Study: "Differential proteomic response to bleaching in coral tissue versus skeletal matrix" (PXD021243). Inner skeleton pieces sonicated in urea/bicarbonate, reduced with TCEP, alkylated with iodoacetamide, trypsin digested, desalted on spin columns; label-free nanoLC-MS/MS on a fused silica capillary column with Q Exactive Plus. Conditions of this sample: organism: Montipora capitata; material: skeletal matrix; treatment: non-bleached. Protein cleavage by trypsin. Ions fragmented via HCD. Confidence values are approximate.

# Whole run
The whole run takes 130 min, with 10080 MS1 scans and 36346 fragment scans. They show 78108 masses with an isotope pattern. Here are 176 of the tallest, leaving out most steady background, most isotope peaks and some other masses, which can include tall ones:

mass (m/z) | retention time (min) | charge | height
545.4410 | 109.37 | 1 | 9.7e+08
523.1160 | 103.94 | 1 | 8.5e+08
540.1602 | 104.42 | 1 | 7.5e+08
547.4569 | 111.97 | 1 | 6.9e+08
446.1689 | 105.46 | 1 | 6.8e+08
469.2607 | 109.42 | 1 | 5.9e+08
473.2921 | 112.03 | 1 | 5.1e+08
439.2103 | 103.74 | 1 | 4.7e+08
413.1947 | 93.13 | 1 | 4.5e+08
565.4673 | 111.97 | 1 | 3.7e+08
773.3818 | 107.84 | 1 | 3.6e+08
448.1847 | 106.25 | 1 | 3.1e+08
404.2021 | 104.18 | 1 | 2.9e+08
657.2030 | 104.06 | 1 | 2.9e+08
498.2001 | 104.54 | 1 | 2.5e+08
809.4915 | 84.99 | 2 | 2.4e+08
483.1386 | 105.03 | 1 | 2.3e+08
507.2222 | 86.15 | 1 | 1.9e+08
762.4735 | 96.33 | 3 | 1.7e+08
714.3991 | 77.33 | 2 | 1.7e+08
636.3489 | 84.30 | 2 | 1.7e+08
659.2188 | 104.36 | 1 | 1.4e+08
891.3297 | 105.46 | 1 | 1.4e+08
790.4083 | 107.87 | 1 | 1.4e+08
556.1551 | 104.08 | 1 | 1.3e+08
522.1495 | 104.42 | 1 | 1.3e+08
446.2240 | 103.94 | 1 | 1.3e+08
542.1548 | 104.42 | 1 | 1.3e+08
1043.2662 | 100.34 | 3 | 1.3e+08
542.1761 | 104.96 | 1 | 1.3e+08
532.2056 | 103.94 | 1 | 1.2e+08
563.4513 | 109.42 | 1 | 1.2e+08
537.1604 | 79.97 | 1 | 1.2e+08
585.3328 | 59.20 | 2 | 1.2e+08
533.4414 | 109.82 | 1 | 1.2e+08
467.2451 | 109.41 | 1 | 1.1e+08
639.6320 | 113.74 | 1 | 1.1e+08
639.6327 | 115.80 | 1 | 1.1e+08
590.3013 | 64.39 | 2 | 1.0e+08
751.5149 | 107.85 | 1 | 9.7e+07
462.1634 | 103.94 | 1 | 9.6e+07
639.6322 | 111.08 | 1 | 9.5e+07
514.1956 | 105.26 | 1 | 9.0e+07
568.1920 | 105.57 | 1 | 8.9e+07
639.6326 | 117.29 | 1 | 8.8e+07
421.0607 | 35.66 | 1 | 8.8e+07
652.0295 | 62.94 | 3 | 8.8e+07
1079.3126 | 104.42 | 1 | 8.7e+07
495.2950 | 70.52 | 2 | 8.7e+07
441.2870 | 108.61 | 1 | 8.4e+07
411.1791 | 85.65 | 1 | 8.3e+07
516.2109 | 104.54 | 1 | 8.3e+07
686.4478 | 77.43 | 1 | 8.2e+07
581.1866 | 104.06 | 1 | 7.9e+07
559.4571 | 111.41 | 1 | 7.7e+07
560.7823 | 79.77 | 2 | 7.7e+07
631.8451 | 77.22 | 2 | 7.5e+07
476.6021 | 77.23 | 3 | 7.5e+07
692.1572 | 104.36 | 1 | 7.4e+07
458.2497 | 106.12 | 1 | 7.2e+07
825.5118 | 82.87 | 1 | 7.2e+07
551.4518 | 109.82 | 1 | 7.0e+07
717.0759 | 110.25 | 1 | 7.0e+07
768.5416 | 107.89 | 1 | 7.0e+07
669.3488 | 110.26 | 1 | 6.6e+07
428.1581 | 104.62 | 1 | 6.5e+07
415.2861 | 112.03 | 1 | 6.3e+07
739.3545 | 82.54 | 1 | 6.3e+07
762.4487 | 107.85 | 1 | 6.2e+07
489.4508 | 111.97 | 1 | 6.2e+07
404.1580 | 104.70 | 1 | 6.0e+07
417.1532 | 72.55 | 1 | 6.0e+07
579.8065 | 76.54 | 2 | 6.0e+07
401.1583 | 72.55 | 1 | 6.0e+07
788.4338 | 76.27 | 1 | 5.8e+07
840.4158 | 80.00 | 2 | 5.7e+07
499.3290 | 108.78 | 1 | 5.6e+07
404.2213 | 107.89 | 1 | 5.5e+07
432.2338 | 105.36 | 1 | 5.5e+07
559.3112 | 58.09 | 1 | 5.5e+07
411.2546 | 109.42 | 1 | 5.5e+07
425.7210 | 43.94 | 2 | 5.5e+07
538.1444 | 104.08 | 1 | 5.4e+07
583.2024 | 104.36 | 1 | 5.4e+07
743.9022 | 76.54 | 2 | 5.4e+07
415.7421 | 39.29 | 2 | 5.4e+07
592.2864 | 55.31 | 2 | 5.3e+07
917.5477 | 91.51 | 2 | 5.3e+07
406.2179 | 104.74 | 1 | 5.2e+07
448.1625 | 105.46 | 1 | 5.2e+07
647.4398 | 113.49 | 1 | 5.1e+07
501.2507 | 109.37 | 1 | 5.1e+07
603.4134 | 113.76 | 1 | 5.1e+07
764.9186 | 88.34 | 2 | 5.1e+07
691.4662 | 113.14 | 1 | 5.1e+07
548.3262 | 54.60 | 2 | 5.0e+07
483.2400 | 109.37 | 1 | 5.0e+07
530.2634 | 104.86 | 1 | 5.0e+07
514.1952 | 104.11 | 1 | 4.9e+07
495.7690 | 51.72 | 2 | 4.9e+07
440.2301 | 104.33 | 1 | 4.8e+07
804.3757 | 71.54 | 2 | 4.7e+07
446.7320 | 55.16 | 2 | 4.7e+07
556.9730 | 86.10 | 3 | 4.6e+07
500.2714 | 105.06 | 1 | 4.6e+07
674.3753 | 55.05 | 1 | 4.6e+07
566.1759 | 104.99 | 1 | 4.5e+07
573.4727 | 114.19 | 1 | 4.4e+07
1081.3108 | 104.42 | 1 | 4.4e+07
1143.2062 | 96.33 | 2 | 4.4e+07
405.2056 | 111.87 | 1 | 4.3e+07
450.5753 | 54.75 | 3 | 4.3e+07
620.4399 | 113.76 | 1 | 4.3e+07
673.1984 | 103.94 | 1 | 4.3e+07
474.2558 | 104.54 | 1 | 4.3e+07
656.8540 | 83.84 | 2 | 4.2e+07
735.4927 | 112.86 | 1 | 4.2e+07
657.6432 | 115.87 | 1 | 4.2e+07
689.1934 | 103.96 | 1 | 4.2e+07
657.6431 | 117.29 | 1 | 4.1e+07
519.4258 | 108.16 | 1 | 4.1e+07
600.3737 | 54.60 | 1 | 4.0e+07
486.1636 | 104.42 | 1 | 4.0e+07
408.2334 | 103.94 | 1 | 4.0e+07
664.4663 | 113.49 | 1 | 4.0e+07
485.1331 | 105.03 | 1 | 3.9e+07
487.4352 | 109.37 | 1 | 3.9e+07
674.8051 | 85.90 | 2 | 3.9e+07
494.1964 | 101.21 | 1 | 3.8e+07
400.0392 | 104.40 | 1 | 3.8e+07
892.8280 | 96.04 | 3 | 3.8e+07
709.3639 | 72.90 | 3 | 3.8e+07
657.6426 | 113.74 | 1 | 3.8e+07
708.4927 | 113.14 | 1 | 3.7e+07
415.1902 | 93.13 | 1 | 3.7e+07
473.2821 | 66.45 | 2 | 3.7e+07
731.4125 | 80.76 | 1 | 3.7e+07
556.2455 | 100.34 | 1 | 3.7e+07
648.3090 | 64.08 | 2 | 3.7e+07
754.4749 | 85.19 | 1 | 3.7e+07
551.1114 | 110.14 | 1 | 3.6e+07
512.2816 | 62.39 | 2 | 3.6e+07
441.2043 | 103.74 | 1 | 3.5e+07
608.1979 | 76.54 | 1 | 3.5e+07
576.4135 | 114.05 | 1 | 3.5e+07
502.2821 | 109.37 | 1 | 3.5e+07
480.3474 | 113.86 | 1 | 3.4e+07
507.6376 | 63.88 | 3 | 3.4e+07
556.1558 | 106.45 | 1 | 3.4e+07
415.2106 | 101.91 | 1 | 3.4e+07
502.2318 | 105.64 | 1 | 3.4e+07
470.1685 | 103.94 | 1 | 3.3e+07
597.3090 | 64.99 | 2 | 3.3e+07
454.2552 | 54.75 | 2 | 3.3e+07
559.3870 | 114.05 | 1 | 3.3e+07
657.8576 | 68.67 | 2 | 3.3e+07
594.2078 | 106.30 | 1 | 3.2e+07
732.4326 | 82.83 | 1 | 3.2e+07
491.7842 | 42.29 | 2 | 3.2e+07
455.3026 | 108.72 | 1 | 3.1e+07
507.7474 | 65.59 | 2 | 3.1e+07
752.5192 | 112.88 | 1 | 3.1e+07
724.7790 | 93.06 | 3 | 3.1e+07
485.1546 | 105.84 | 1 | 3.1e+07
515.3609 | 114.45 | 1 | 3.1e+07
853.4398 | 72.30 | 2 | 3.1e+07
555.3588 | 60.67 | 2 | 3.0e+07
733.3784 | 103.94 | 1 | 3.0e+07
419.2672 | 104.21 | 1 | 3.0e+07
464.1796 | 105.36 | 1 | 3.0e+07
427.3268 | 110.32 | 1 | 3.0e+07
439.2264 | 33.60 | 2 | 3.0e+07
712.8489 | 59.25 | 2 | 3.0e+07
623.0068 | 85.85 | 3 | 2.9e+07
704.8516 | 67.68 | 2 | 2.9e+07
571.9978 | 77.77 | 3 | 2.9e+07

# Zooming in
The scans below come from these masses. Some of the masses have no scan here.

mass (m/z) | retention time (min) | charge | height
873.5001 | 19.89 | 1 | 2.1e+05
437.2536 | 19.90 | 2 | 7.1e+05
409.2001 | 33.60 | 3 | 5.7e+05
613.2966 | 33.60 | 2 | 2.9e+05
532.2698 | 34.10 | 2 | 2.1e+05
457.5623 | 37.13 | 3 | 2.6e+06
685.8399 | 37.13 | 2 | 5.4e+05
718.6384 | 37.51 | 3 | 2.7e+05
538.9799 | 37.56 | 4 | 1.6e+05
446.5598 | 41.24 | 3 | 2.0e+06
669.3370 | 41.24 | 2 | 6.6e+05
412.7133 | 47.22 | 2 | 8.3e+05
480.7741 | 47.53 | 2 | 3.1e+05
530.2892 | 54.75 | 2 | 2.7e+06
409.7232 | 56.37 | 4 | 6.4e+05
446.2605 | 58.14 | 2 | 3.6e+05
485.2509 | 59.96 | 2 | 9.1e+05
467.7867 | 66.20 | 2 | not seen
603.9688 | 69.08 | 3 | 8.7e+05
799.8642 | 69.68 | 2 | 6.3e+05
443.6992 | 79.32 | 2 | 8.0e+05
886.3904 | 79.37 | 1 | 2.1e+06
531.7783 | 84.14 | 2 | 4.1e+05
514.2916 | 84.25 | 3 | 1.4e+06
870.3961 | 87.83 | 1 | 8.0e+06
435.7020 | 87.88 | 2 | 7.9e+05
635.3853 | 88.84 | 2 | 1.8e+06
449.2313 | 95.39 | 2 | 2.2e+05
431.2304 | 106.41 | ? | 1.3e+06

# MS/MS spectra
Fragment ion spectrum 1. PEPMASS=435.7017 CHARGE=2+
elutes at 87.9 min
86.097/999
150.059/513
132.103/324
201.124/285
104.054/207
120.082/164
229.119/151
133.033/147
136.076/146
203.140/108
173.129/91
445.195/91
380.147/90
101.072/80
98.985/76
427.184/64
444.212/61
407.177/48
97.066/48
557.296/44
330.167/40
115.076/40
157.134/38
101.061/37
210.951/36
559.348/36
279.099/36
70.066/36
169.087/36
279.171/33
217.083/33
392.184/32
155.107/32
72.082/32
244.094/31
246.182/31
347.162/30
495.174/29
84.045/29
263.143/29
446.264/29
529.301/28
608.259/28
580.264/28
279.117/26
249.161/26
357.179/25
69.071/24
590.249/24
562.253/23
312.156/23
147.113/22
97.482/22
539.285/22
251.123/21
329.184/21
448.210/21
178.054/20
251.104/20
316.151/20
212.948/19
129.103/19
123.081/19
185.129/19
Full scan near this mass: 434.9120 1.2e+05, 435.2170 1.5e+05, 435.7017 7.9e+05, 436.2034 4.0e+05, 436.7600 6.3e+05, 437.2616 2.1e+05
Top hit: DLTDYLM
P(correct): 0.95
Matched peaks: imm L/I at 86.097; y_1 at 150.059; a_2 at 201.124; imm M at 104.054; b_2 at 229.119; imm Y at 136.076; b_4 at 445.195; internal TDY at 380.147; precursor-NH3^2 at 427.184; b_3 at 330.167; internal DY at 279.099; internal TD at 217.083; internal DYL at 392.184; y_2 at 263.143; b_5 at 608.259; a_5 at 580.264; b_5-H2O at 590.249; b_3-H2O at 312.156; internal DY-CO at 251.104

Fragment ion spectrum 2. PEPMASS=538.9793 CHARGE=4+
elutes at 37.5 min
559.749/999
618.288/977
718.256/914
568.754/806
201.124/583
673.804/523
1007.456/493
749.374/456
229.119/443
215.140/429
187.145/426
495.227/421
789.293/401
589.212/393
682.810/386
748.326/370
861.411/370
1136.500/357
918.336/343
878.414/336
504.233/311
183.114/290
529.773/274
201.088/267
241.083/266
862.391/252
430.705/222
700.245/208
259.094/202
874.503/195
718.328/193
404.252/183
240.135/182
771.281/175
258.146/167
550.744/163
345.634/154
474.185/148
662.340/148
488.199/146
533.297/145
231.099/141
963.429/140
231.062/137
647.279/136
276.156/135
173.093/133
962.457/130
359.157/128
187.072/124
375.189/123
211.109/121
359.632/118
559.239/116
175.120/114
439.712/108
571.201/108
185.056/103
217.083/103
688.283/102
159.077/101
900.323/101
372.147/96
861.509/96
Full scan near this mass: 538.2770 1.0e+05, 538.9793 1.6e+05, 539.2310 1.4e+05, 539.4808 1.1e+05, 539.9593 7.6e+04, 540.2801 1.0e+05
Top hit: EDKDDDAEVEEESEEKEK
P(correct): 0.99
Matched peaks: y_9-H2O^2 at 559.749; y_10^2 at 618.288; b_6 at 718.256; y_9^2 at 568.754; internal EV-CO at 201.124; y_11-H2O^2 at 673.804; y_8 at 1007.456; y_6 at 749.374; internal EV at 229.119; y_8-H2O^2 at 495.227; b_7 at 789.293; y_11^2 at 682.810; y_9 at 1136.500; b_8 at 918.336; y_7 at 878.414; y_8^2 at 504.233; internal AE at 201.088; internal EE-H2O at 241.083; y_7-H2O^2 at 430.705; b_6-H2O at 700.245; internal EE at 259.094; y_12^2 at 718.328; y_3 at 404.252; b_7-H2O at 771.281; y_2-H2O at 258.146; internal DKDD at 474.185; y_5 at 662.340; b_4 at 488.199; y_4 at 533.297; internal EE-CO at 231.099; internal DD at 231.062; y_2 at 276.156; internal AE-CO at 173.093; internal DKD at 359.157; internal DA at 187.072; y_6^2 at 375.189; internal EV-H2O at 211.109; b_6^2 at 359.632; y_7^2 at 439.712; a_2 at 217.083; internal DA-CO at 159.077; b_8-H2O at 900.323

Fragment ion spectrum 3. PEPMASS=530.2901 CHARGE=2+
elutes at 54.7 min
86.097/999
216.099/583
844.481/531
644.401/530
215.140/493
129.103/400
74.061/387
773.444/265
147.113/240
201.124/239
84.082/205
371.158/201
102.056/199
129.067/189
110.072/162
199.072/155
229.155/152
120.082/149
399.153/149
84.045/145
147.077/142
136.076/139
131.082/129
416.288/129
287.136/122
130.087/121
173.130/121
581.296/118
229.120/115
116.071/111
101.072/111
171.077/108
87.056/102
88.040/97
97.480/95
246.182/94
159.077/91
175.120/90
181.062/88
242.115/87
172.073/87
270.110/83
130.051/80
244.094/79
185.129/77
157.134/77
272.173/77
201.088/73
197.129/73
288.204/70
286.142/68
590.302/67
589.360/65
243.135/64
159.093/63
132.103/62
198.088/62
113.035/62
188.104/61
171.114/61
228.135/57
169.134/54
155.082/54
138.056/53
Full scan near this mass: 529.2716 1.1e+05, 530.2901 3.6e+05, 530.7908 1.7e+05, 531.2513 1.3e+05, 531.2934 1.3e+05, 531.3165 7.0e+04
Top hit: TNAEIDGLVK
P(correct): 0.99
Matched peaks: imm L/I at 86.097; b_2 at 216.099; y_8 at 844.481; y_6 at 644.401; internal EI-CO at 215.140; y_1-H2O at 129.103; a_1 at 74.061; y_7 at 773.444; y_1 at 147.113; internal ID-CO at 201.124; imm K-NH3 at 84.082; imm E at 102.056; b_2-NH3 at 199.072; y_2-NH3 at 229.155; b_4-NH3 at 399.153; imm E-H2O at 84.045; y_4 at 416.288; b_3 at 287.136; y_1-NH3 at 130.087; internal ID at 229.120; imm N at 87.056; imm D at 88.040; y_2 at 246.182; b_3-NH3 at 270.110; internal AE at 201.088; internal IDG at 286.142; internal EI at 243.135; b_2-H2O at 198.088; a_2 at 188.104; internal GL at 171.114

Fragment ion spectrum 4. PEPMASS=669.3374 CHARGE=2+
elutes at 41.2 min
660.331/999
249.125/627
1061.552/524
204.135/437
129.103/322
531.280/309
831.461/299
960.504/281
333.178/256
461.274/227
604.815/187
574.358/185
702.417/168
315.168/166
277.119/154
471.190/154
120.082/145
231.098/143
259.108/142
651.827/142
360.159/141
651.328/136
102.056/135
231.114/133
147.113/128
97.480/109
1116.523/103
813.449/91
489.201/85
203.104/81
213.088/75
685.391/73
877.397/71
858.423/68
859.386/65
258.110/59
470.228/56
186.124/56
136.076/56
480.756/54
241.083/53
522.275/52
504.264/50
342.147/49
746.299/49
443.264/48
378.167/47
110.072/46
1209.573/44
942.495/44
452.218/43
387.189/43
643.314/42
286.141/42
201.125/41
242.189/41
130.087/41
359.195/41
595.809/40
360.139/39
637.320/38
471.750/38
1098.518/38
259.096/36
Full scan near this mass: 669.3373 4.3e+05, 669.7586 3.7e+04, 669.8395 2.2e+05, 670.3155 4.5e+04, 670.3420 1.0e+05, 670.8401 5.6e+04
Top hit: EFTEEQLKEGK
P(correct): 0.99
Matched peaks: precursor-H2O^2 at 660.331; a_2 at 249.125; y_9 at 1061.552; y_2 at 204.135; y_1-H2O at 129.103; y_9^2 at 531.280; y_7 at 831.461; y_8 at 960.504; y_3 at 333.178; y_4 at 461.274; y_10^2 at 604.815; y_5 at 574.358; y_6 at 702.417; y_3-H2O at 315.168; b_2 at 277.119; imm F at 120.082; internal TE at 231.098; b_2-H2O at 259.108; b_3-H2O at 360.159; a_1 at 102.056; y_1 at 147.113; b_9-H2O at 1116.523; y_7-H2O at 813.449; b_4-H2O at 489.201; internal TE-CO at 203.104; internal TE-H2O at 213.088; y_6-NH3 at 685.391; b_7 at 877.397; b_7-H2O at 859.386; internal EQ at 258.110; y_2-H2O at 186.124; y_8^2 at 480.756; y_9-H2O^2 at 522.275; b_6-H2O at 746.299; y_4-H2O at 443.264; b_3 at 378.167; y_8-H2O at 942.495; internal LK at 242.189; y_1-NH3 at 130.087; y_10-H2O^2 at 595.809; internal TEE at 360.139; y_8-H2O^2 at 471.750

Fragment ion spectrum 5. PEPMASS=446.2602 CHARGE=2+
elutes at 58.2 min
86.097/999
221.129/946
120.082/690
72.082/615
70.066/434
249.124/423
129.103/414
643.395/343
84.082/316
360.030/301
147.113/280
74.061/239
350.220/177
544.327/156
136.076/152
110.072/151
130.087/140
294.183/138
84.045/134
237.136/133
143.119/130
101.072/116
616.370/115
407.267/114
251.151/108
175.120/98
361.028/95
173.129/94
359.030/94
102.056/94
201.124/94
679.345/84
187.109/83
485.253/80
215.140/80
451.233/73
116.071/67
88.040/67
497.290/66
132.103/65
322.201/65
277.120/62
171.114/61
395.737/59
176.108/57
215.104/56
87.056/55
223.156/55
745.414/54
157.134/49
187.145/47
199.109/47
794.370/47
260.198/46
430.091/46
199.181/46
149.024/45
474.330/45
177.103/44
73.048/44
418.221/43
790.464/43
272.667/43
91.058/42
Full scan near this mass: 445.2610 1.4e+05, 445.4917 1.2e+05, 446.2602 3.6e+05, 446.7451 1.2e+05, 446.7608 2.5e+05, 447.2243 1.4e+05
Top hit: TFVHIFK
P(correct): 0.99
Matched peaks: imm L/I at 86.097; a_2 at 221.129; imm F at 120.082; imm V at 72.082; b_2 at 249.124; y_1-H2O at 129.103; y_5 at 643.395; imm K-NH3 at 84.082; y_1 at 147.113; a_1 at 74.061; internal VHI at 350.220; y_4 at 544.327; imm H at 110.072; y_1-NH3 at 130.087; y_2 at 294.183; internal VH at 237.136; y_3 at 407.267; internal HI at 251.151; b_4 at 485.253; internal FVHI at 497.290; y_5^2 at 322.201; y_6^2 at 395.737; internal HI-CO at 223.156; b_6 at 745.414; y_6 at 790.464; y_4^2 at 272.667

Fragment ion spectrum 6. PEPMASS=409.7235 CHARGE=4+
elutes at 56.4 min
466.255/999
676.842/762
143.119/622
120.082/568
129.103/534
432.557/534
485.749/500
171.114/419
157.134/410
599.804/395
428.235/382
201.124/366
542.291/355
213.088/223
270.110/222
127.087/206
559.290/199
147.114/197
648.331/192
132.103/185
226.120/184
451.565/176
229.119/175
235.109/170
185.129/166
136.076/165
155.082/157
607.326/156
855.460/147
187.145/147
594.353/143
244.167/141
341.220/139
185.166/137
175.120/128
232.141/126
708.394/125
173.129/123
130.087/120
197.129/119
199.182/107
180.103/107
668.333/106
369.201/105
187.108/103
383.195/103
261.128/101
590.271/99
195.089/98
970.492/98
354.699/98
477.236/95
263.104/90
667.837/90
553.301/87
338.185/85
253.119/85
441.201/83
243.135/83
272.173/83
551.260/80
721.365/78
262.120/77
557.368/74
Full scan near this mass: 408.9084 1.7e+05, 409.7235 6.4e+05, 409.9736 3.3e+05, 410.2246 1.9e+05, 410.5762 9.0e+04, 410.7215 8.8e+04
Top hit: VAIGPDLDFNKPHGR
P(correct): 0.99
Matched peaks: y_4 at 466.255; y_12^2 at 676.842; a_2 at 143.119; imm F at 120.082; y_11^3 at 432.557; y_8^2 at 485.749; b_2 at 171.114; internal AI-CO at 157.134; y_10^2 at 599.804; y_7^2 at 428.235; internal DL-CO at 201.124; y_9^2 at 542.291; internal PD at 213.088; internal GPD at 270.110; internal GP-CO at 127.087; y_11^2 at 648.331; y_12^3 at 451.565; internal DL at 229.119; internal DF-CO at 235.109; internal AI at 185.129; internal GP at 155.082; y_7 at 855.460; y_5 at 594.353; b_4 at 341.220; y_1 at 175.120; y_2 at 232.141; y_6 at 708.394; y_12-NH3^2 at 668.333; y_3 at 369.201; internal IGPD at 383.195; internal HG at 195.089; y_8 at 970.492; y_6^2 at 354.699; y_8-NH3^2 at 477.236; internal DF at 263.104; y_12-H2O^2 at 667.837; b_6 at 553.301; internal PDLD at 441.201; internal FN at 262.120

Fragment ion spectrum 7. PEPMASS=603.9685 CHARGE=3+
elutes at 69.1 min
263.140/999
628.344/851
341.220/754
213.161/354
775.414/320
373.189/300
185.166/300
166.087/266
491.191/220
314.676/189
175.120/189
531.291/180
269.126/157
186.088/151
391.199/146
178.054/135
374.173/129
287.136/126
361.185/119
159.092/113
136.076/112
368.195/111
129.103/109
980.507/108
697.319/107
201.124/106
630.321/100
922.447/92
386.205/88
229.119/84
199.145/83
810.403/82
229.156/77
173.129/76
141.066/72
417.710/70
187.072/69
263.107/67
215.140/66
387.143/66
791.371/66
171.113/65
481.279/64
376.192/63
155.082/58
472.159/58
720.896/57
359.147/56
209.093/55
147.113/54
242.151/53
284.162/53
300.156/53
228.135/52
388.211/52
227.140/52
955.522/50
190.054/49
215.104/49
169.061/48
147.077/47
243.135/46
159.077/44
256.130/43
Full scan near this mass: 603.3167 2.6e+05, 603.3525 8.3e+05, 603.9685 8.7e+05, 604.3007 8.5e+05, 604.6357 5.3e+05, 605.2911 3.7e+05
Top hit: ANTVLSGGSTM[Oxidation]FPGIADR
P(correct): 0.99
Matched peaks: y_6 at 628.344; y_7 at 775.414; y_6^2 at 314.676; y_1 at 175.120; y_5 at 531.291; b_3-H2O at 269.126; b_2 at 186.088; b_3 at 287.136; y_3 at 361.185; b_4-H2O at 368.195; y_8 at 922.447; b_4 at 386.205; b_5-H2O at 481.279; internal GIA at 242.151; internal IAD at 300.156; y_7^2 at 388.211; b_2-NH3 at 169.061

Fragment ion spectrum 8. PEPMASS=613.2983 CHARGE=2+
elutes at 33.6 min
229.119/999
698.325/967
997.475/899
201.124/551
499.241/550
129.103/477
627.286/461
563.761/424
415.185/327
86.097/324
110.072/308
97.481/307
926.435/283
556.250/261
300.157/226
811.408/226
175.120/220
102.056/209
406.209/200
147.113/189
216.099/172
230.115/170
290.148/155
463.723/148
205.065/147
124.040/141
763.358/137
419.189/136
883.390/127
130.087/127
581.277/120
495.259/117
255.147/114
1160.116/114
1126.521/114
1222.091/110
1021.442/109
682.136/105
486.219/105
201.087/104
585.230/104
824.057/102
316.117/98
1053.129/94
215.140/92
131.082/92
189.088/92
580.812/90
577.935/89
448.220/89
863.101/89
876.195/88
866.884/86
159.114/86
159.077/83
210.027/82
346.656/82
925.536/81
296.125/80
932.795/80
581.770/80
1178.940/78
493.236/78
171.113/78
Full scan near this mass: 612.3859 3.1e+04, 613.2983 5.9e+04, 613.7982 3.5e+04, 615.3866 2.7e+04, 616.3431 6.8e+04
Top hit: VEADIAAHEDR
P(correct): 0.99
Matched peaks: b_2 at 229.119; y_6 at 698.325; y_9 at 997.475; a_2 at 201.124; y_9^2 at 499.241; y_5 at 627.286; y_10^2 at 563.761; b_4 at 415.185; imm L/I at 86.097; imm H at 110.072; y_8 at 926.435; y_4 at 556.250; b_3 at 300.157; y_7 at 811.408; y_1 at 175.120; imm E at 102.056; y_7^2 at 406.209; y_2 at 290.148; y_8^2 at 463.723; y_3 at 419.189; y_10 at 1126.521; internal EA at 201.087; internal EAD at 316.117

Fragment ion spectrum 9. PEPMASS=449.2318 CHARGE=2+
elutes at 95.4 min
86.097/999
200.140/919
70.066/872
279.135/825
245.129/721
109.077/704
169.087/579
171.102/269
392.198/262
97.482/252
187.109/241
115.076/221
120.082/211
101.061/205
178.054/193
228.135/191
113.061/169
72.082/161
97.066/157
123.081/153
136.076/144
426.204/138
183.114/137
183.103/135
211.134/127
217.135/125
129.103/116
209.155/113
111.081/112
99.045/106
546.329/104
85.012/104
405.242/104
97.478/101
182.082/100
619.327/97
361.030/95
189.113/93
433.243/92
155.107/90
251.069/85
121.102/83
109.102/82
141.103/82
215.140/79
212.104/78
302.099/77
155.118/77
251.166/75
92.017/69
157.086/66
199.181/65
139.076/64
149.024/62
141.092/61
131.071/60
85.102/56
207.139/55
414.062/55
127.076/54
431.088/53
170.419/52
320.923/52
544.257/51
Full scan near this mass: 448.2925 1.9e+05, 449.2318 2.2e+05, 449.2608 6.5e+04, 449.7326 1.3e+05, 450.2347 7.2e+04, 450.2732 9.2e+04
Top hit: FPFNIPY
P(correct): 0.85
Matched peaks: imm L/I at 86.097; imm P at 70.066; y_2 at 279.135; b_2 at 245.129; b_3 at 392.198; imm F at 120.082; imm Y at 136.076; a_2 at 217.135; y_1 at 182.082; b_5 at 619.327

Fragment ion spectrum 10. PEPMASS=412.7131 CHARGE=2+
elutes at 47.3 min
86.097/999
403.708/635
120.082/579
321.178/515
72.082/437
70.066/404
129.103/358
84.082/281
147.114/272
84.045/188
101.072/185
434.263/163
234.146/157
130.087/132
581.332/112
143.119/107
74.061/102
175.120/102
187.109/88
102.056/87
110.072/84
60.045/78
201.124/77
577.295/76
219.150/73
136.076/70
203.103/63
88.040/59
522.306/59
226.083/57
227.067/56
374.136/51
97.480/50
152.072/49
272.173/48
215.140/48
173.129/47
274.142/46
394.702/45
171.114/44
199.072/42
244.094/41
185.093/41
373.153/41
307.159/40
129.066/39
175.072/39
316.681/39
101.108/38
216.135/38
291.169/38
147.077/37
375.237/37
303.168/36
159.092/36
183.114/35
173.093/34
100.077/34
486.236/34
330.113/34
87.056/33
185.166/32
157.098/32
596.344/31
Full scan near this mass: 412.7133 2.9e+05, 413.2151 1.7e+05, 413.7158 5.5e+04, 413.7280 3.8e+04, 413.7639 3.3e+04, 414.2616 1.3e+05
Top hit: QDFLSSK
P(correct): 0.99
Matched peaks: imm L/I at 86.097; precursor-H2O^2 at 403.708; imm F at 120.082; y_3 at 321.178; y_1-H2O at 129.103; imm K-NH3 at 84.082; y_1 at 147.114; imm Q-NH3 at 84.045; a_1 at 101.072; y_4 at 434.263; y_2 at 234.146; y_1-NH3 at 130.087; y_5 at 581.332; imm S at 60.045; internal LS at 201.124; imm D at 88.040; b_2-H2O at 226.083; b_2-NH3 at 227.067; b_3-NH3 at 374.136; internal LS-CO at 173.129; b_2 at 244.094; b_3-H2O at 373.153; internal SS at 175.072; imm K at 101.108; y_2-H2O at 216.135; y_5^2 at 291.169; internal SS-CO at 147.077; y_3-H2O at 303.168; internal LS-H2O at 183.114; b_4-H2O at 486.236

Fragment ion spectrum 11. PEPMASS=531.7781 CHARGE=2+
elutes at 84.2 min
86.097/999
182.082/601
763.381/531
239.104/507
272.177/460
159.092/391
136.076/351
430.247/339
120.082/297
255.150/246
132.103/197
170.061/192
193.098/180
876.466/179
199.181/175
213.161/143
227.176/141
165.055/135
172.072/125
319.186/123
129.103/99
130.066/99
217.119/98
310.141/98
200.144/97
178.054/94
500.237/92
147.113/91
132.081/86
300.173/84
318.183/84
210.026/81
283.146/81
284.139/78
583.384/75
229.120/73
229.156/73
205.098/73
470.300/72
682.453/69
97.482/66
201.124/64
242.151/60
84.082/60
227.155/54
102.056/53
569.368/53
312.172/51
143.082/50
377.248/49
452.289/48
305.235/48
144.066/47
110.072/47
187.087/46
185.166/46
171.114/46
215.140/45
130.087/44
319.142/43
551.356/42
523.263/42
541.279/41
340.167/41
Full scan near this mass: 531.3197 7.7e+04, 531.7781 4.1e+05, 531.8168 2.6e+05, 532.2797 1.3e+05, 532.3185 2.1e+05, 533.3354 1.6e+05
Top hit: WLGFEPWK
P(correct): 0.70
Matched peaks: imm L/I at 86.097; y_6 at 763.381; a_2 at 272.177; imm W at 159.092; y_3 at 430.247; imm F at 120.082; y_7 at 876.466; y_1-H2O at 129.103; y_1 at 147.113; b_2 at 300.173; internal LGF at 318.183; imm K-NH3 at 84.082; imm E at 102.056; y_1-NH3 at 130.087; precursor-NH3^2 at 523.263; y_4-H2O at 541.279

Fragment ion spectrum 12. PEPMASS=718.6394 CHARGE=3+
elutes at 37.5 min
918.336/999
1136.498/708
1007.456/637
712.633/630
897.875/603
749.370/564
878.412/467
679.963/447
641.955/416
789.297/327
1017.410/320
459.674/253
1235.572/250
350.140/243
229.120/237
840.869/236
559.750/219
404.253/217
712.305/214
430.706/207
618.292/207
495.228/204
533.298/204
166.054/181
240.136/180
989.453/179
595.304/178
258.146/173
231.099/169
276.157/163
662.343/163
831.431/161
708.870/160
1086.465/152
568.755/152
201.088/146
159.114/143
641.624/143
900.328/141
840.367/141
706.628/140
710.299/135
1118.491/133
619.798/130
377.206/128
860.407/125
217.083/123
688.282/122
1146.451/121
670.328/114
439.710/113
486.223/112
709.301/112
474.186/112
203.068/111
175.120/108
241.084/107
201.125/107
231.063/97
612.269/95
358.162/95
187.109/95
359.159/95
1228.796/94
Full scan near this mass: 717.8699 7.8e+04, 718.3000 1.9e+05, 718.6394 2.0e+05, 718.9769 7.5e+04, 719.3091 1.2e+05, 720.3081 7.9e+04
Top hit: EDKDDDAEVEEESEEKEK as its M+1 isotope
P(correct): 0.99
Matched peaks: b_8 at 918.336; y_9 at 1136.498; y_8 at 1007.456; precursor-NH3^3 at 712.633; y_6 at 749.370; y_7 at 878.412; b_7 at 789.297; b_9 at 1017.410; b_8^2 at 459.674; y_10 at 1235.572; internal EV at 229.120; y_9-H2O^2 at 559.750; y_3 at 404.253; precursor-H2O^3 at 712.305; y_7-H2O^2 at 430.706; y_10^2 at 618.292; y_8-H2O^2 at 495.228; y_4 at 533.298; y_8-H2O at 989.453; y_2-H2O at 258.146; y_2 at 276.157; y_5 at 662.343; y_9^2 at 568.755; internal AE at 201.088; b_8-H2O at 900.328; y_9-H2O at 1118.491; y_7-H2O at 860.407; a_2 at 217.083; b_10 at 1146.451; y_7^2 at 439.710; internal DKDD at 474.186; internal DD-CO at 203.068; internal EV-CO at 201.125; internal DD at 231.063; internal EVE at 358.162; internal DKD at 359.159

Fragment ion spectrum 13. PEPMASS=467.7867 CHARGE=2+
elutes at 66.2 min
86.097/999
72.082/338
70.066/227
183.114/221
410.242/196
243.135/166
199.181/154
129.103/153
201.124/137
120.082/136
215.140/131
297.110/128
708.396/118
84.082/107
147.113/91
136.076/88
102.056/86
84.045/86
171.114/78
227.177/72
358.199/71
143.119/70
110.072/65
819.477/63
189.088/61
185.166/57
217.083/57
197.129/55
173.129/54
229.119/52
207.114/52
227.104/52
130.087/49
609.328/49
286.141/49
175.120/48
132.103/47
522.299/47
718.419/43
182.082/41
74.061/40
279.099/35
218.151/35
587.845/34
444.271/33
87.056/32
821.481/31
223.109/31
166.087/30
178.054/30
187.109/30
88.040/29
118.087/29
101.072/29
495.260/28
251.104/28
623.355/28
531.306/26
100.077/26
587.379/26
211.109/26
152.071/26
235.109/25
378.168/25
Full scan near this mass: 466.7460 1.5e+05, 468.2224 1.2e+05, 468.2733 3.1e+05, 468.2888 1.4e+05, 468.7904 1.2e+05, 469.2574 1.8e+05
Top hit: LLVYDIAK
P(correct): 0.75
Matched peaks: imm L/I at 86.097; imm V at 72.082; a_2 at 199.181; y_1-H2O at 129.103; y_2-NH3 at 201.124; y_6 at 708.396; imm K-NH3 at 84.082; y_1 at 147.113; imm Y at 136.076; b_2 at 227.177; y_1-NH3 at 130.087; y_5 at 609.328; y_2 at 218.151; y_7 at 821.481; imm D at 88.040; internal VYD at 378.168

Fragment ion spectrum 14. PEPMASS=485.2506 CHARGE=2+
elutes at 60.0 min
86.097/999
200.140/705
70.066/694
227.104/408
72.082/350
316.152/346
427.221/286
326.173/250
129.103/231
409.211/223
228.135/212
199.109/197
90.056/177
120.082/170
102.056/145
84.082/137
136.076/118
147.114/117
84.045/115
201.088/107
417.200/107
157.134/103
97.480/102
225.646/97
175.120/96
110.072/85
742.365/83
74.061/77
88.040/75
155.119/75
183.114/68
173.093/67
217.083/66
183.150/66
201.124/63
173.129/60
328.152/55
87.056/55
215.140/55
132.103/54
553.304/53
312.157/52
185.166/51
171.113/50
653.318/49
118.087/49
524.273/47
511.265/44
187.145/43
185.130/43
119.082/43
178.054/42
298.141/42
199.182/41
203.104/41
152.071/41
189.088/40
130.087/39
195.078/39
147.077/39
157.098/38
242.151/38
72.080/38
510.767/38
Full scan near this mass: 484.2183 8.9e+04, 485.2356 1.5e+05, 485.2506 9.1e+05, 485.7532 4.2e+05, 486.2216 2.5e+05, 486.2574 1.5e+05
Top hit: NLPEVTPEA
P(correct): 0.90
Matched peaks: imm L/I at 86.097; a_2 at 200.140; imm P at 70.066; internal PE at 227.104; y_3 at 316.152; internal PEVT at 427.221; internal PEV at 326.173; b_2 at 228.135; internal TP at 199.109; y_1 at 90.056; imm E at 102.056; imm E-H2O at 84.045; y_2-H2O at 201.088; y_4 at 417.200; y_7 at 742.365; imm T at 74.061; internal VT-H2O at 183.114; internal VT at 201.124; internal VT-CO at 173.129; internal TPE at 328.152; a_1 at 87.056; b_5 at 553.304; internal TP-CO at 171.113; internal PEVTPE at 653.318; internal PEVTP at 524.273; y_3-H2O at 298.141; imm V at 72.080

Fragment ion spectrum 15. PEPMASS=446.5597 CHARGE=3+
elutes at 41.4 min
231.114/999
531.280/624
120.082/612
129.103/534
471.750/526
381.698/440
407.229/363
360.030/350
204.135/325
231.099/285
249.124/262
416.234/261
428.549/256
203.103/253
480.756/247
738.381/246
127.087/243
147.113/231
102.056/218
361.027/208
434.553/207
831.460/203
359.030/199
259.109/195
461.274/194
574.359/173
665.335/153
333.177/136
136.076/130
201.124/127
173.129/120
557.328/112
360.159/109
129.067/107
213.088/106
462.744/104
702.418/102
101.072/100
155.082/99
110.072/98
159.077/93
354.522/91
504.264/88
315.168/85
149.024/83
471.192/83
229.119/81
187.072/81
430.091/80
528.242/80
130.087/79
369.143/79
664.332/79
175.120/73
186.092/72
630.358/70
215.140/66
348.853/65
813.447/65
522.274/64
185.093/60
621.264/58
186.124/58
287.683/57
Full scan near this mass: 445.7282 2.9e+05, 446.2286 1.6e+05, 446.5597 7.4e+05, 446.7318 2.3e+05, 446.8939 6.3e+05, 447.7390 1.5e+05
The same neutral mass as scan 4, at another charge and at about the same time. Shared peaks include scan 4's y_2, y_3, y_4, y_5, y_6, y_7, y_8^2 and y_9^2.
Top hit: EFTEEQLKEGK
P(correct): 0.99
Matched peaks: y_9^2 at 531.280; imm F at 120.082; y_1-H2O at 129.103; y_8-H2O^2 at 471.750; y_7-H2O^2 at 407.229; y_2 at 204.135; internal TE at 231.099; a_2 at 249.124; y_7^2 at 416.234; internal TE-CO at 203.103; y_8^2 at 480.756; y_1 at 147.113; a_1 at 102.056; y_7 at 831.460; b_2-H2O at 259.109; y_4 at 461.274; y_5 at 574.359; y_3 at 333.177; y_5-NH3 at 557.328; b_3-H2O at 360.159; internal TE-H2O at 213.088; y_6 at 702.418; imm Q at 101.072; internal EG-CO at 159.077; y_9^3 at 354.522; y_3-H2O at 315.168; internal EG at 187.072; y_1-NH3 at 130.087; y_7-H2O at 813.447; y_9-H2O^2 at 522.274; y_2-H2O at 186.124; y_5^2 at 287.683

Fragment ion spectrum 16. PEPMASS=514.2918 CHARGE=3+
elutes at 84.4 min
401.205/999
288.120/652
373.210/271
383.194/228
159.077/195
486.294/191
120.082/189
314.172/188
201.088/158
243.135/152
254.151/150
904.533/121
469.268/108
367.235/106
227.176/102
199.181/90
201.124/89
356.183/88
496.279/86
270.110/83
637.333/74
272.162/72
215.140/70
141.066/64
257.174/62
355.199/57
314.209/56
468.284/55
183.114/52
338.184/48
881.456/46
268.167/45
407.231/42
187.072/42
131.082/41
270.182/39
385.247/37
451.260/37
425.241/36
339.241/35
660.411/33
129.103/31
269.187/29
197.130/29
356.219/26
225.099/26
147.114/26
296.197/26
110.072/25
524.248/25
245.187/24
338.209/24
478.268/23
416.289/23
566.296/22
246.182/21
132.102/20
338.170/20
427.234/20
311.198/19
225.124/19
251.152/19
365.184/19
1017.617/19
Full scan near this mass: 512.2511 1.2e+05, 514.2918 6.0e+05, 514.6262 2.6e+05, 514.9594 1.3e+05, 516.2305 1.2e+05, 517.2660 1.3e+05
Top hit: ADLSHLPFFPGLVK
P(correct): 0.95
Matched peaks: a_2 at 159.077; imm F at 120.082; y_8 at 904.533; b_6 at 637.333; a_3 at 272.162; y_5^2 at 257.174; b_8 at 881.456; b_2 at 187.072; y_6 at 660.411; y_1-H2O at 129.103; y_1 at 147.114; imm H at 110.072; b_5 at 524.248; y_4 at 416.289; y_2 at 246.182; y_9 at 1017.617

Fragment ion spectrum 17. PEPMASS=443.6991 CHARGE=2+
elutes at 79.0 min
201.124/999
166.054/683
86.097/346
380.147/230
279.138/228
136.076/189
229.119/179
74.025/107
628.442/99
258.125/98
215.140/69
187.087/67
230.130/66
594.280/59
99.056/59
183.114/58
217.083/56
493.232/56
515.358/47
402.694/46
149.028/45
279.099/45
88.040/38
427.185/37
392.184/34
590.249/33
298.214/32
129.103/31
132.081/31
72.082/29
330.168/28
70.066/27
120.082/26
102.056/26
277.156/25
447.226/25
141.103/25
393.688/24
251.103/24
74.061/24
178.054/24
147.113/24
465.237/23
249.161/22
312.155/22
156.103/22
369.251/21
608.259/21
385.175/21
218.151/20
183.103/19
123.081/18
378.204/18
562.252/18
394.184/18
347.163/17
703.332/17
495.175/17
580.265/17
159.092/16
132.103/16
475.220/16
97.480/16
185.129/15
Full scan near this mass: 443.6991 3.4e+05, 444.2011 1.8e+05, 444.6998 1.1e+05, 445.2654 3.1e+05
Relative to scan 1, the neutral mass is about 15.99 Da heavier. Recurring here: that scan's b_2, b_3 and b_5. Moved by the same mass: that scan's y_1 to 166.054, y_2 to 279.138.
Top hit: DLTDYLM[Oxidation]
P(correct): 0.95
Matched peaks: a_2 at 201.124; y_1 at 166.054; imm L/I at 86.097; internal TDY at 380.147; y_2 at 279.138; imm Y at 136.076; b_2 at 229.119; y_2-CH4SO at 215.140; y_5-CH4SO at 594.280; internal TD at 217.083; y_4-CH4SO at 493.232; internal DY at 279.099; a_1 at 88.040; b_4-H2O at 427.185; internal DYL at 392.184; b_5-H2O at 590.249; b_3 at 330.168; y_1-CH4SO at 102.056; internal YL at 277.156; internal DY-CO at 251.103; imm T at 74.061; internal YL-CO at 249.161; b_3-H2O at 312.155; b_5 at 608.259; y_3-CH4SO at 378.204; b_6-H2O at 703.332; a_5 at 580.265

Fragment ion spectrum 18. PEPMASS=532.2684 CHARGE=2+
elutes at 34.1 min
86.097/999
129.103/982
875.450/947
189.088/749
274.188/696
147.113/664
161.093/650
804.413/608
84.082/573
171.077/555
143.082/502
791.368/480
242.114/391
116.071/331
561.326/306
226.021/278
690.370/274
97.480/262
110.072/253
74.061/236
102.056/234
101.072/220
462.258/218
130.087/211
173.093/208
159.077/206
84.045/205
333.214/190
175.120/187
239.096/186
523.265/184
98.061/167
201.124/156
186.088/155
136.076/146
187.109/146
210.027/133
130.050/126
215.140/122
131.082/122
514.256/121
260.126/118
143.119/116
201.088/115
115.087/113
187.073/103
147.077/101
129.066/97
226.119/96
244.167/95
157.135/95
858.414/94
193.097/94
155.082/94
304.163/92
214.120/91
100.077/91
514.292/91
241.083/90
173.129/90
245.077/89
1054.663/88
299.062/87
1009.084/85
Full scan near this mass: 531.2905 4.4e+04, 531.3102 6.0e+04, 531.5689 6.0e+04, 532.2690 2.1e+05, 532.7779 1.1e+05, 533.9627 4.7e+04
Top hit: STANEVESVK
P(correct): 0.99
Matched peaks: y_1-H2O at 129.103; y_8 at 875.450; b_2 at 189.088; y_1 at 147.113; a_2 at 161.093; y_7 at 804.413; imm K-NH3 at 84.082; b_2-H2O at 171.077; b_3-H2O at 242.114; y_5 at 561.326; y_6 at 690.370; imm T at 74.061; imm E at 102.056; y_4 at 462.258; y_1-NH3 at 130.087; imm E-H2O at 84.045; y_3 at 333.214; precursor-H2O^2 at 523.265; b_3 at 260.126

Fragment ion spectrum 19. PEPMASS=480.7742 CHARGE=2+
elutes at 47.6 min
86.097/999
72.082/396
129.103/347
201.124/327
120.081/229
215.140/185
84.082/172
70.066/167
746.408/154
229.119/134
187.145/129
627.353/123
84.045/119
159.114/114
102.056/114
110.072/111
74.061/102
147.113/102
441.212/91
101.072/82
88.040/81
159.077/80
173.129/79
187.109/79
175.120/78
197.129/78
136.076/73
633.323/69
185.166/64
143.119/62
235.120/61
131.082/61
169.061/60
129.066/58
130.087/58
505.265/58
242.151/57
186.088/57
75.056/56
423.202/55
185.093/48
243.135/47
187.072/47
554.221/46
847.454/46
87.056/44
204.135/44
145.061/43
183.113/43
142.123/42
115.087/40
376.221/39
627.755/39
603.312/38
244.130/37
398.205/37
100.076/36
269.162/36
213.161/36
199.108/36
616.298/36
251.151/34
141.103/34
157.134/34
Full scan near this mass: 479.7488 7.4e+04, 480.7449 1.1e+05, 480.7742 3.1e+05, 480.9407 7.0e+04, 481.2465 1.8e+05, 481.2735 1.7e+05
Top hit: LTLQEATGK
P(correct): 0.99
Matched peaks: imm L/I at 86.097; y_1-H2O at 129.103; b_2 at 215.140; imm K-NH3 at 84.082; y_7 at 746.408; a_2 at 187.145; imm E-H2O at 84.045; imm E at 102.056; imm T at 74.061; y_1 at 147.113; imm Q at 101.072; y_2-NH3 at 187.109; b_2-H2O at 197.129; y_6 at 633.323; y_1-NH3 at 130.087; y_5 at 505.265; y_8 at 847.454; y_2 at 204.135; y_4 at 376.221; y_5-H2O^2 at 244.130; y_6-NH3 at 616.298

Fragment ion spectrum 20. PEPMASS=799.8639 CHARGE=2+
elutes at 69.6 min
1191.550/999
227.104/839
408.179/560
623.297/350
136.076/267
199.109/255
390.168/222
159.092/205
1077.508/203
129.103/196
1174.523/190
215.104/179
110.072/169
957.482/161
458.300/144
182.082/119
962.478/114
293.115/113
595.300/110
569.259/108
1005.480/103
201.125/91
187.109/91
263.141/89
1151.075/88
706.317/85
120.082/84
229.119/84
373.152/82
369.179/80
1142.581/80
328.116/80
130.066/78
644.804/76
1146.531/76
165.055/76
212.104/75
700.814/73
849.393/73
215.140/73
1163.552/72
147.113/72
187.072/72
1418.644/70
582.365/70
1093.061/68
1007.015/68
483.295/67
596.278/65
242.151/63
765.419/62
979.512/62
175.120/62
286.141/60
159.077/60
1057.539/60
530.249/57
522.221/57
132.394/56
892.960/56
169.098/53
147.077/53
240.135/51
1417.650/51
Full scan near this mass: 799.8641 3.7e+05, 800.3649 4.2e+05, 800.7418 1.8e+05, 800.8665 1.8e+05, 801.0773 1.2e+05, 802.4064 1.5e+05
Top hit: GEWIHPEIDNPEY
P(correct): 0.99
Matched peaks: b_10 at 1191.550; internal PE at 227.104; y_3 at 408.179; b_5 at 623.297; imm Y at 136.076; internal PE-CO at 199.109; y_3-H2O at 390.168; imm W at 159.092; b_9 at 1077.508; b_10-NH3 at 1174.523; imm H at 110.072; y_1 at 182.082; b_8 at 962.478; y_2-H2O at 293.115; a_5 at 595.300; internal PEIDN at 569.259; internal ID-CO at 201.125; internal ID at 229.119; b_3 at 373.152; b_11^2 at 644.804; internal NP at 212.104; b_12-NH3^2 at 700.814; b_7 at 849.393; a_10 at 1163.552; b_2 at 187.072; b_12 isotope at 1418.644; b_10^2 at 596.278; a_2 at 159.077; b_9-H2O^2 at 530.249; y_4 at 522.221; b_12 at 1417.650

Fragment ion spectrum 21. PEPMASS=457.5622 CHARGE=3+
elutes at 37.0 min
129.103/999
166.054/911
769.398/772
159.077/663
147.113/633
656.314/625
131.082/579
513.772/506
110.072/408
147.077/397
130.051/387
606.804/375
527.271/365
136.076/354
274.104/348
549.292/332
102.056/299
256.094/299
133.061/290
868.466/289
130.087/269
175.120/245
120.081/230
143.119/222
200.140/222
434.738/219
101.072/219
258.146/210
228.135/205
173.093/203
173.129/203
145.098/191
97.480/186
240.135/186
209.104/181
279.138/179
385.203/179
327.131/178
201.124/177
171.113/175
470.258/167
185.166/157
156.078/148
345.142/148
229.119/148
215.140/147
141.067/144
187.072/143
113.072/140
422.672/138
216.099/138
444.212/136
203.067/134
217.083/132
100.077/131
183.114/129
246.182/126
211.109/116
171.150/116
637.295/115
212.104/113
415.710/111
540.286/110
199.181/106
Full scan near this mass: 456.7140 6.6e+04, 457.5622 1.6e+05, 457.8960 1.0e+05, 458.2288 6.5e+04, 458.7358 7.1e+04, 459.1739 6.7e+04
Top hit: ASDASAVIEHTNR
P(correct): 0.99
Matched peaks: y_6 at 769.398; b_2 at 159.077; y_5 at 656.314; a_2 at 131.082; y_9^2 at 513.772; imm H at 110.072; y_11^2 at 606.804; y_4 at 527.271; b_3 at 274.104; y_10^2 at 549.292; imm E at 102.056; b_3-H2O at 256.094; y_7 at 868.466; y_1 at 175.120; internal AV-CO at 143.119; y_7^2 at 434.738; internal SAV at 258.146; internal SAV-H2O at 240.135; y_6^2 at 385.203; b_4-H2O at 327.131; internal AV at 171.113; y_8^2 at 470.258; b_4 at 345.142; b_2-H2O at 141.067; internal DA at 187.072; internal TN at 216.099; internal SD at 203.067; y_10-H2O^2 at 540.286

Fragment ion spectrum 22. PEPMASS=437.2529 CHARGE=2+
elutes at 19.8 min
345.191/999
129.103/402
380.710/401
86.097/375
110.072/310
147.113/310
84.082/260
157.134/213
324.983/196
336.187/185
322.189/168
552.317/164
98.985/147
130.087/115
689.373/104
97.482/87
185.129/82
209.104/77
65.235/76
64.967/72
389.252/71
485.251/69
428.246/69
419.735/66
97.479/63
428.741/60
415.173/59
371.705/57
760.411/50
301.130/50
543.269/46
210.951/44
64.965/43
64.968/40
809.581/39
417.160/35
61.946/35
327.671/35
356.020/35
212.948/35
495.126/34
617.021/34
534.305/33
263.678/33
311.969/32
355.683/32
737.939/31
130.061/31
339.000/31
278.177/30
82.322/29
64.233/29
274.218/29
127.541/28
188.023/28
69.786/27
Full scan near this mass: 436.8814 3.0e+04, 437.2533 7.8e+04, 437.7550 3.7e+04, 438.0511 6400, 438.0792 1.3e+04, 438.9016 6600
Top hit: LAHYNKK
P(correct): 0.95
Matched peaks: y_5^2 at 345.191; y_1-H2O at 129.103; y_6^2 at 380.710; imm L/I at 86.097; imm H at 110.072; y_1 at 147.113; imm K-NH3 at 84.082; a_2 at 157.134; b_3 at 322.189; y_4 at 552.317; y_1-NH3 at 130.087; y_5 at 689.373; b_2 at 185.129; internal AH at 209.104; y_3 at 389.252; b_4 at 485.251; precursor-H2O^2 at 428.246; precursor-NH3^2 at 428.741; internal HYN at 415.173; y_6 at 760.411; internal HY at 301.130; internal HYNK at 543.269; y_4-H2O at 534.305; b_6-NH3^2 at 355.683

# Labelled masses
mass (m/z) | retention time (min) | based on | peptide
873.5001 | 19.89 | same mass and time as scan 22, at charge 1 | LAHYNKK
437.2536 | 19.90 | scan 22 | LAHYNKK
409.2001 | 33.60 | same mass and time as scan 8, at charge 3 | VEADIAAHEDR
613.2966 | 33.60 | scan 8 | VEADIAAHEDR
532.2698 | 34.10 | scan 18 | STANEVESVK
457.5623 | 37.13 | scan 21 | ASDASAVIEHTNR
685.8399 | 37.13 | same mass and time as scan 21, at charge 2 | ASDASAVIEHTNR
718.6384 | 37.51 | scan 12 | EDKDDDAEVEEESEEKEK as its M+1 isotope
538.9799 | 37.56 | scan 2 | EDKDDDAEVEEESEEKEK
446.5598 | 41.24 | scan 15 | EFTEEQLKEGK
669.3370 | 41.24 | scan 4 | EFTEEQLKEGK
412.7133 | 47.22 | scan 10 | QDFLSSK
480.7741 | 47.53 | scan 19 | LTLQEATGK
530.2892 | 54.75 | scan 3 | TNAEIDGLVK
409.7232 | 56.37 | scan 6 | VAIGPDLDFNKPHGR
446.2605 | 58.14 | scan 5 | TFVHIFK
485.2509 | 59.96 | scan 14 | NLPEVTPEA
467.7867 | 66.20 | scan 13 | LLVYDIAK (uncertain)
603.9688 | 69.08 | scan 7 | ANTVLSGGSTM[Oxidation]FPGIADR
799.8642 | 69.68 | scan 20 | GEWIHPEIDNPEY
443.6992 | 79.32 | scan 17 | DLTDYLM[Oxidation]
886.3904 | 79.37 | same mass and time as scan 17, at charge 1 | DLTDYLM[Oxidation]
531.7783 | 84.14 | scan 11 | WLGFEPWK (uncertain)
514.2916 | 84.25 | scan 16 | ADLSHLPFFPGLVK
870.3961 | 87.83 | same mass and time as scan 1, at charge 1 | DLTDYLM
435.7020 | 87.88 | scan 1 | DLTDYLM
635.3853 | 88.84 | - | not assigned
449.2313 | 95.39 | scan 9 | FPFNIPY
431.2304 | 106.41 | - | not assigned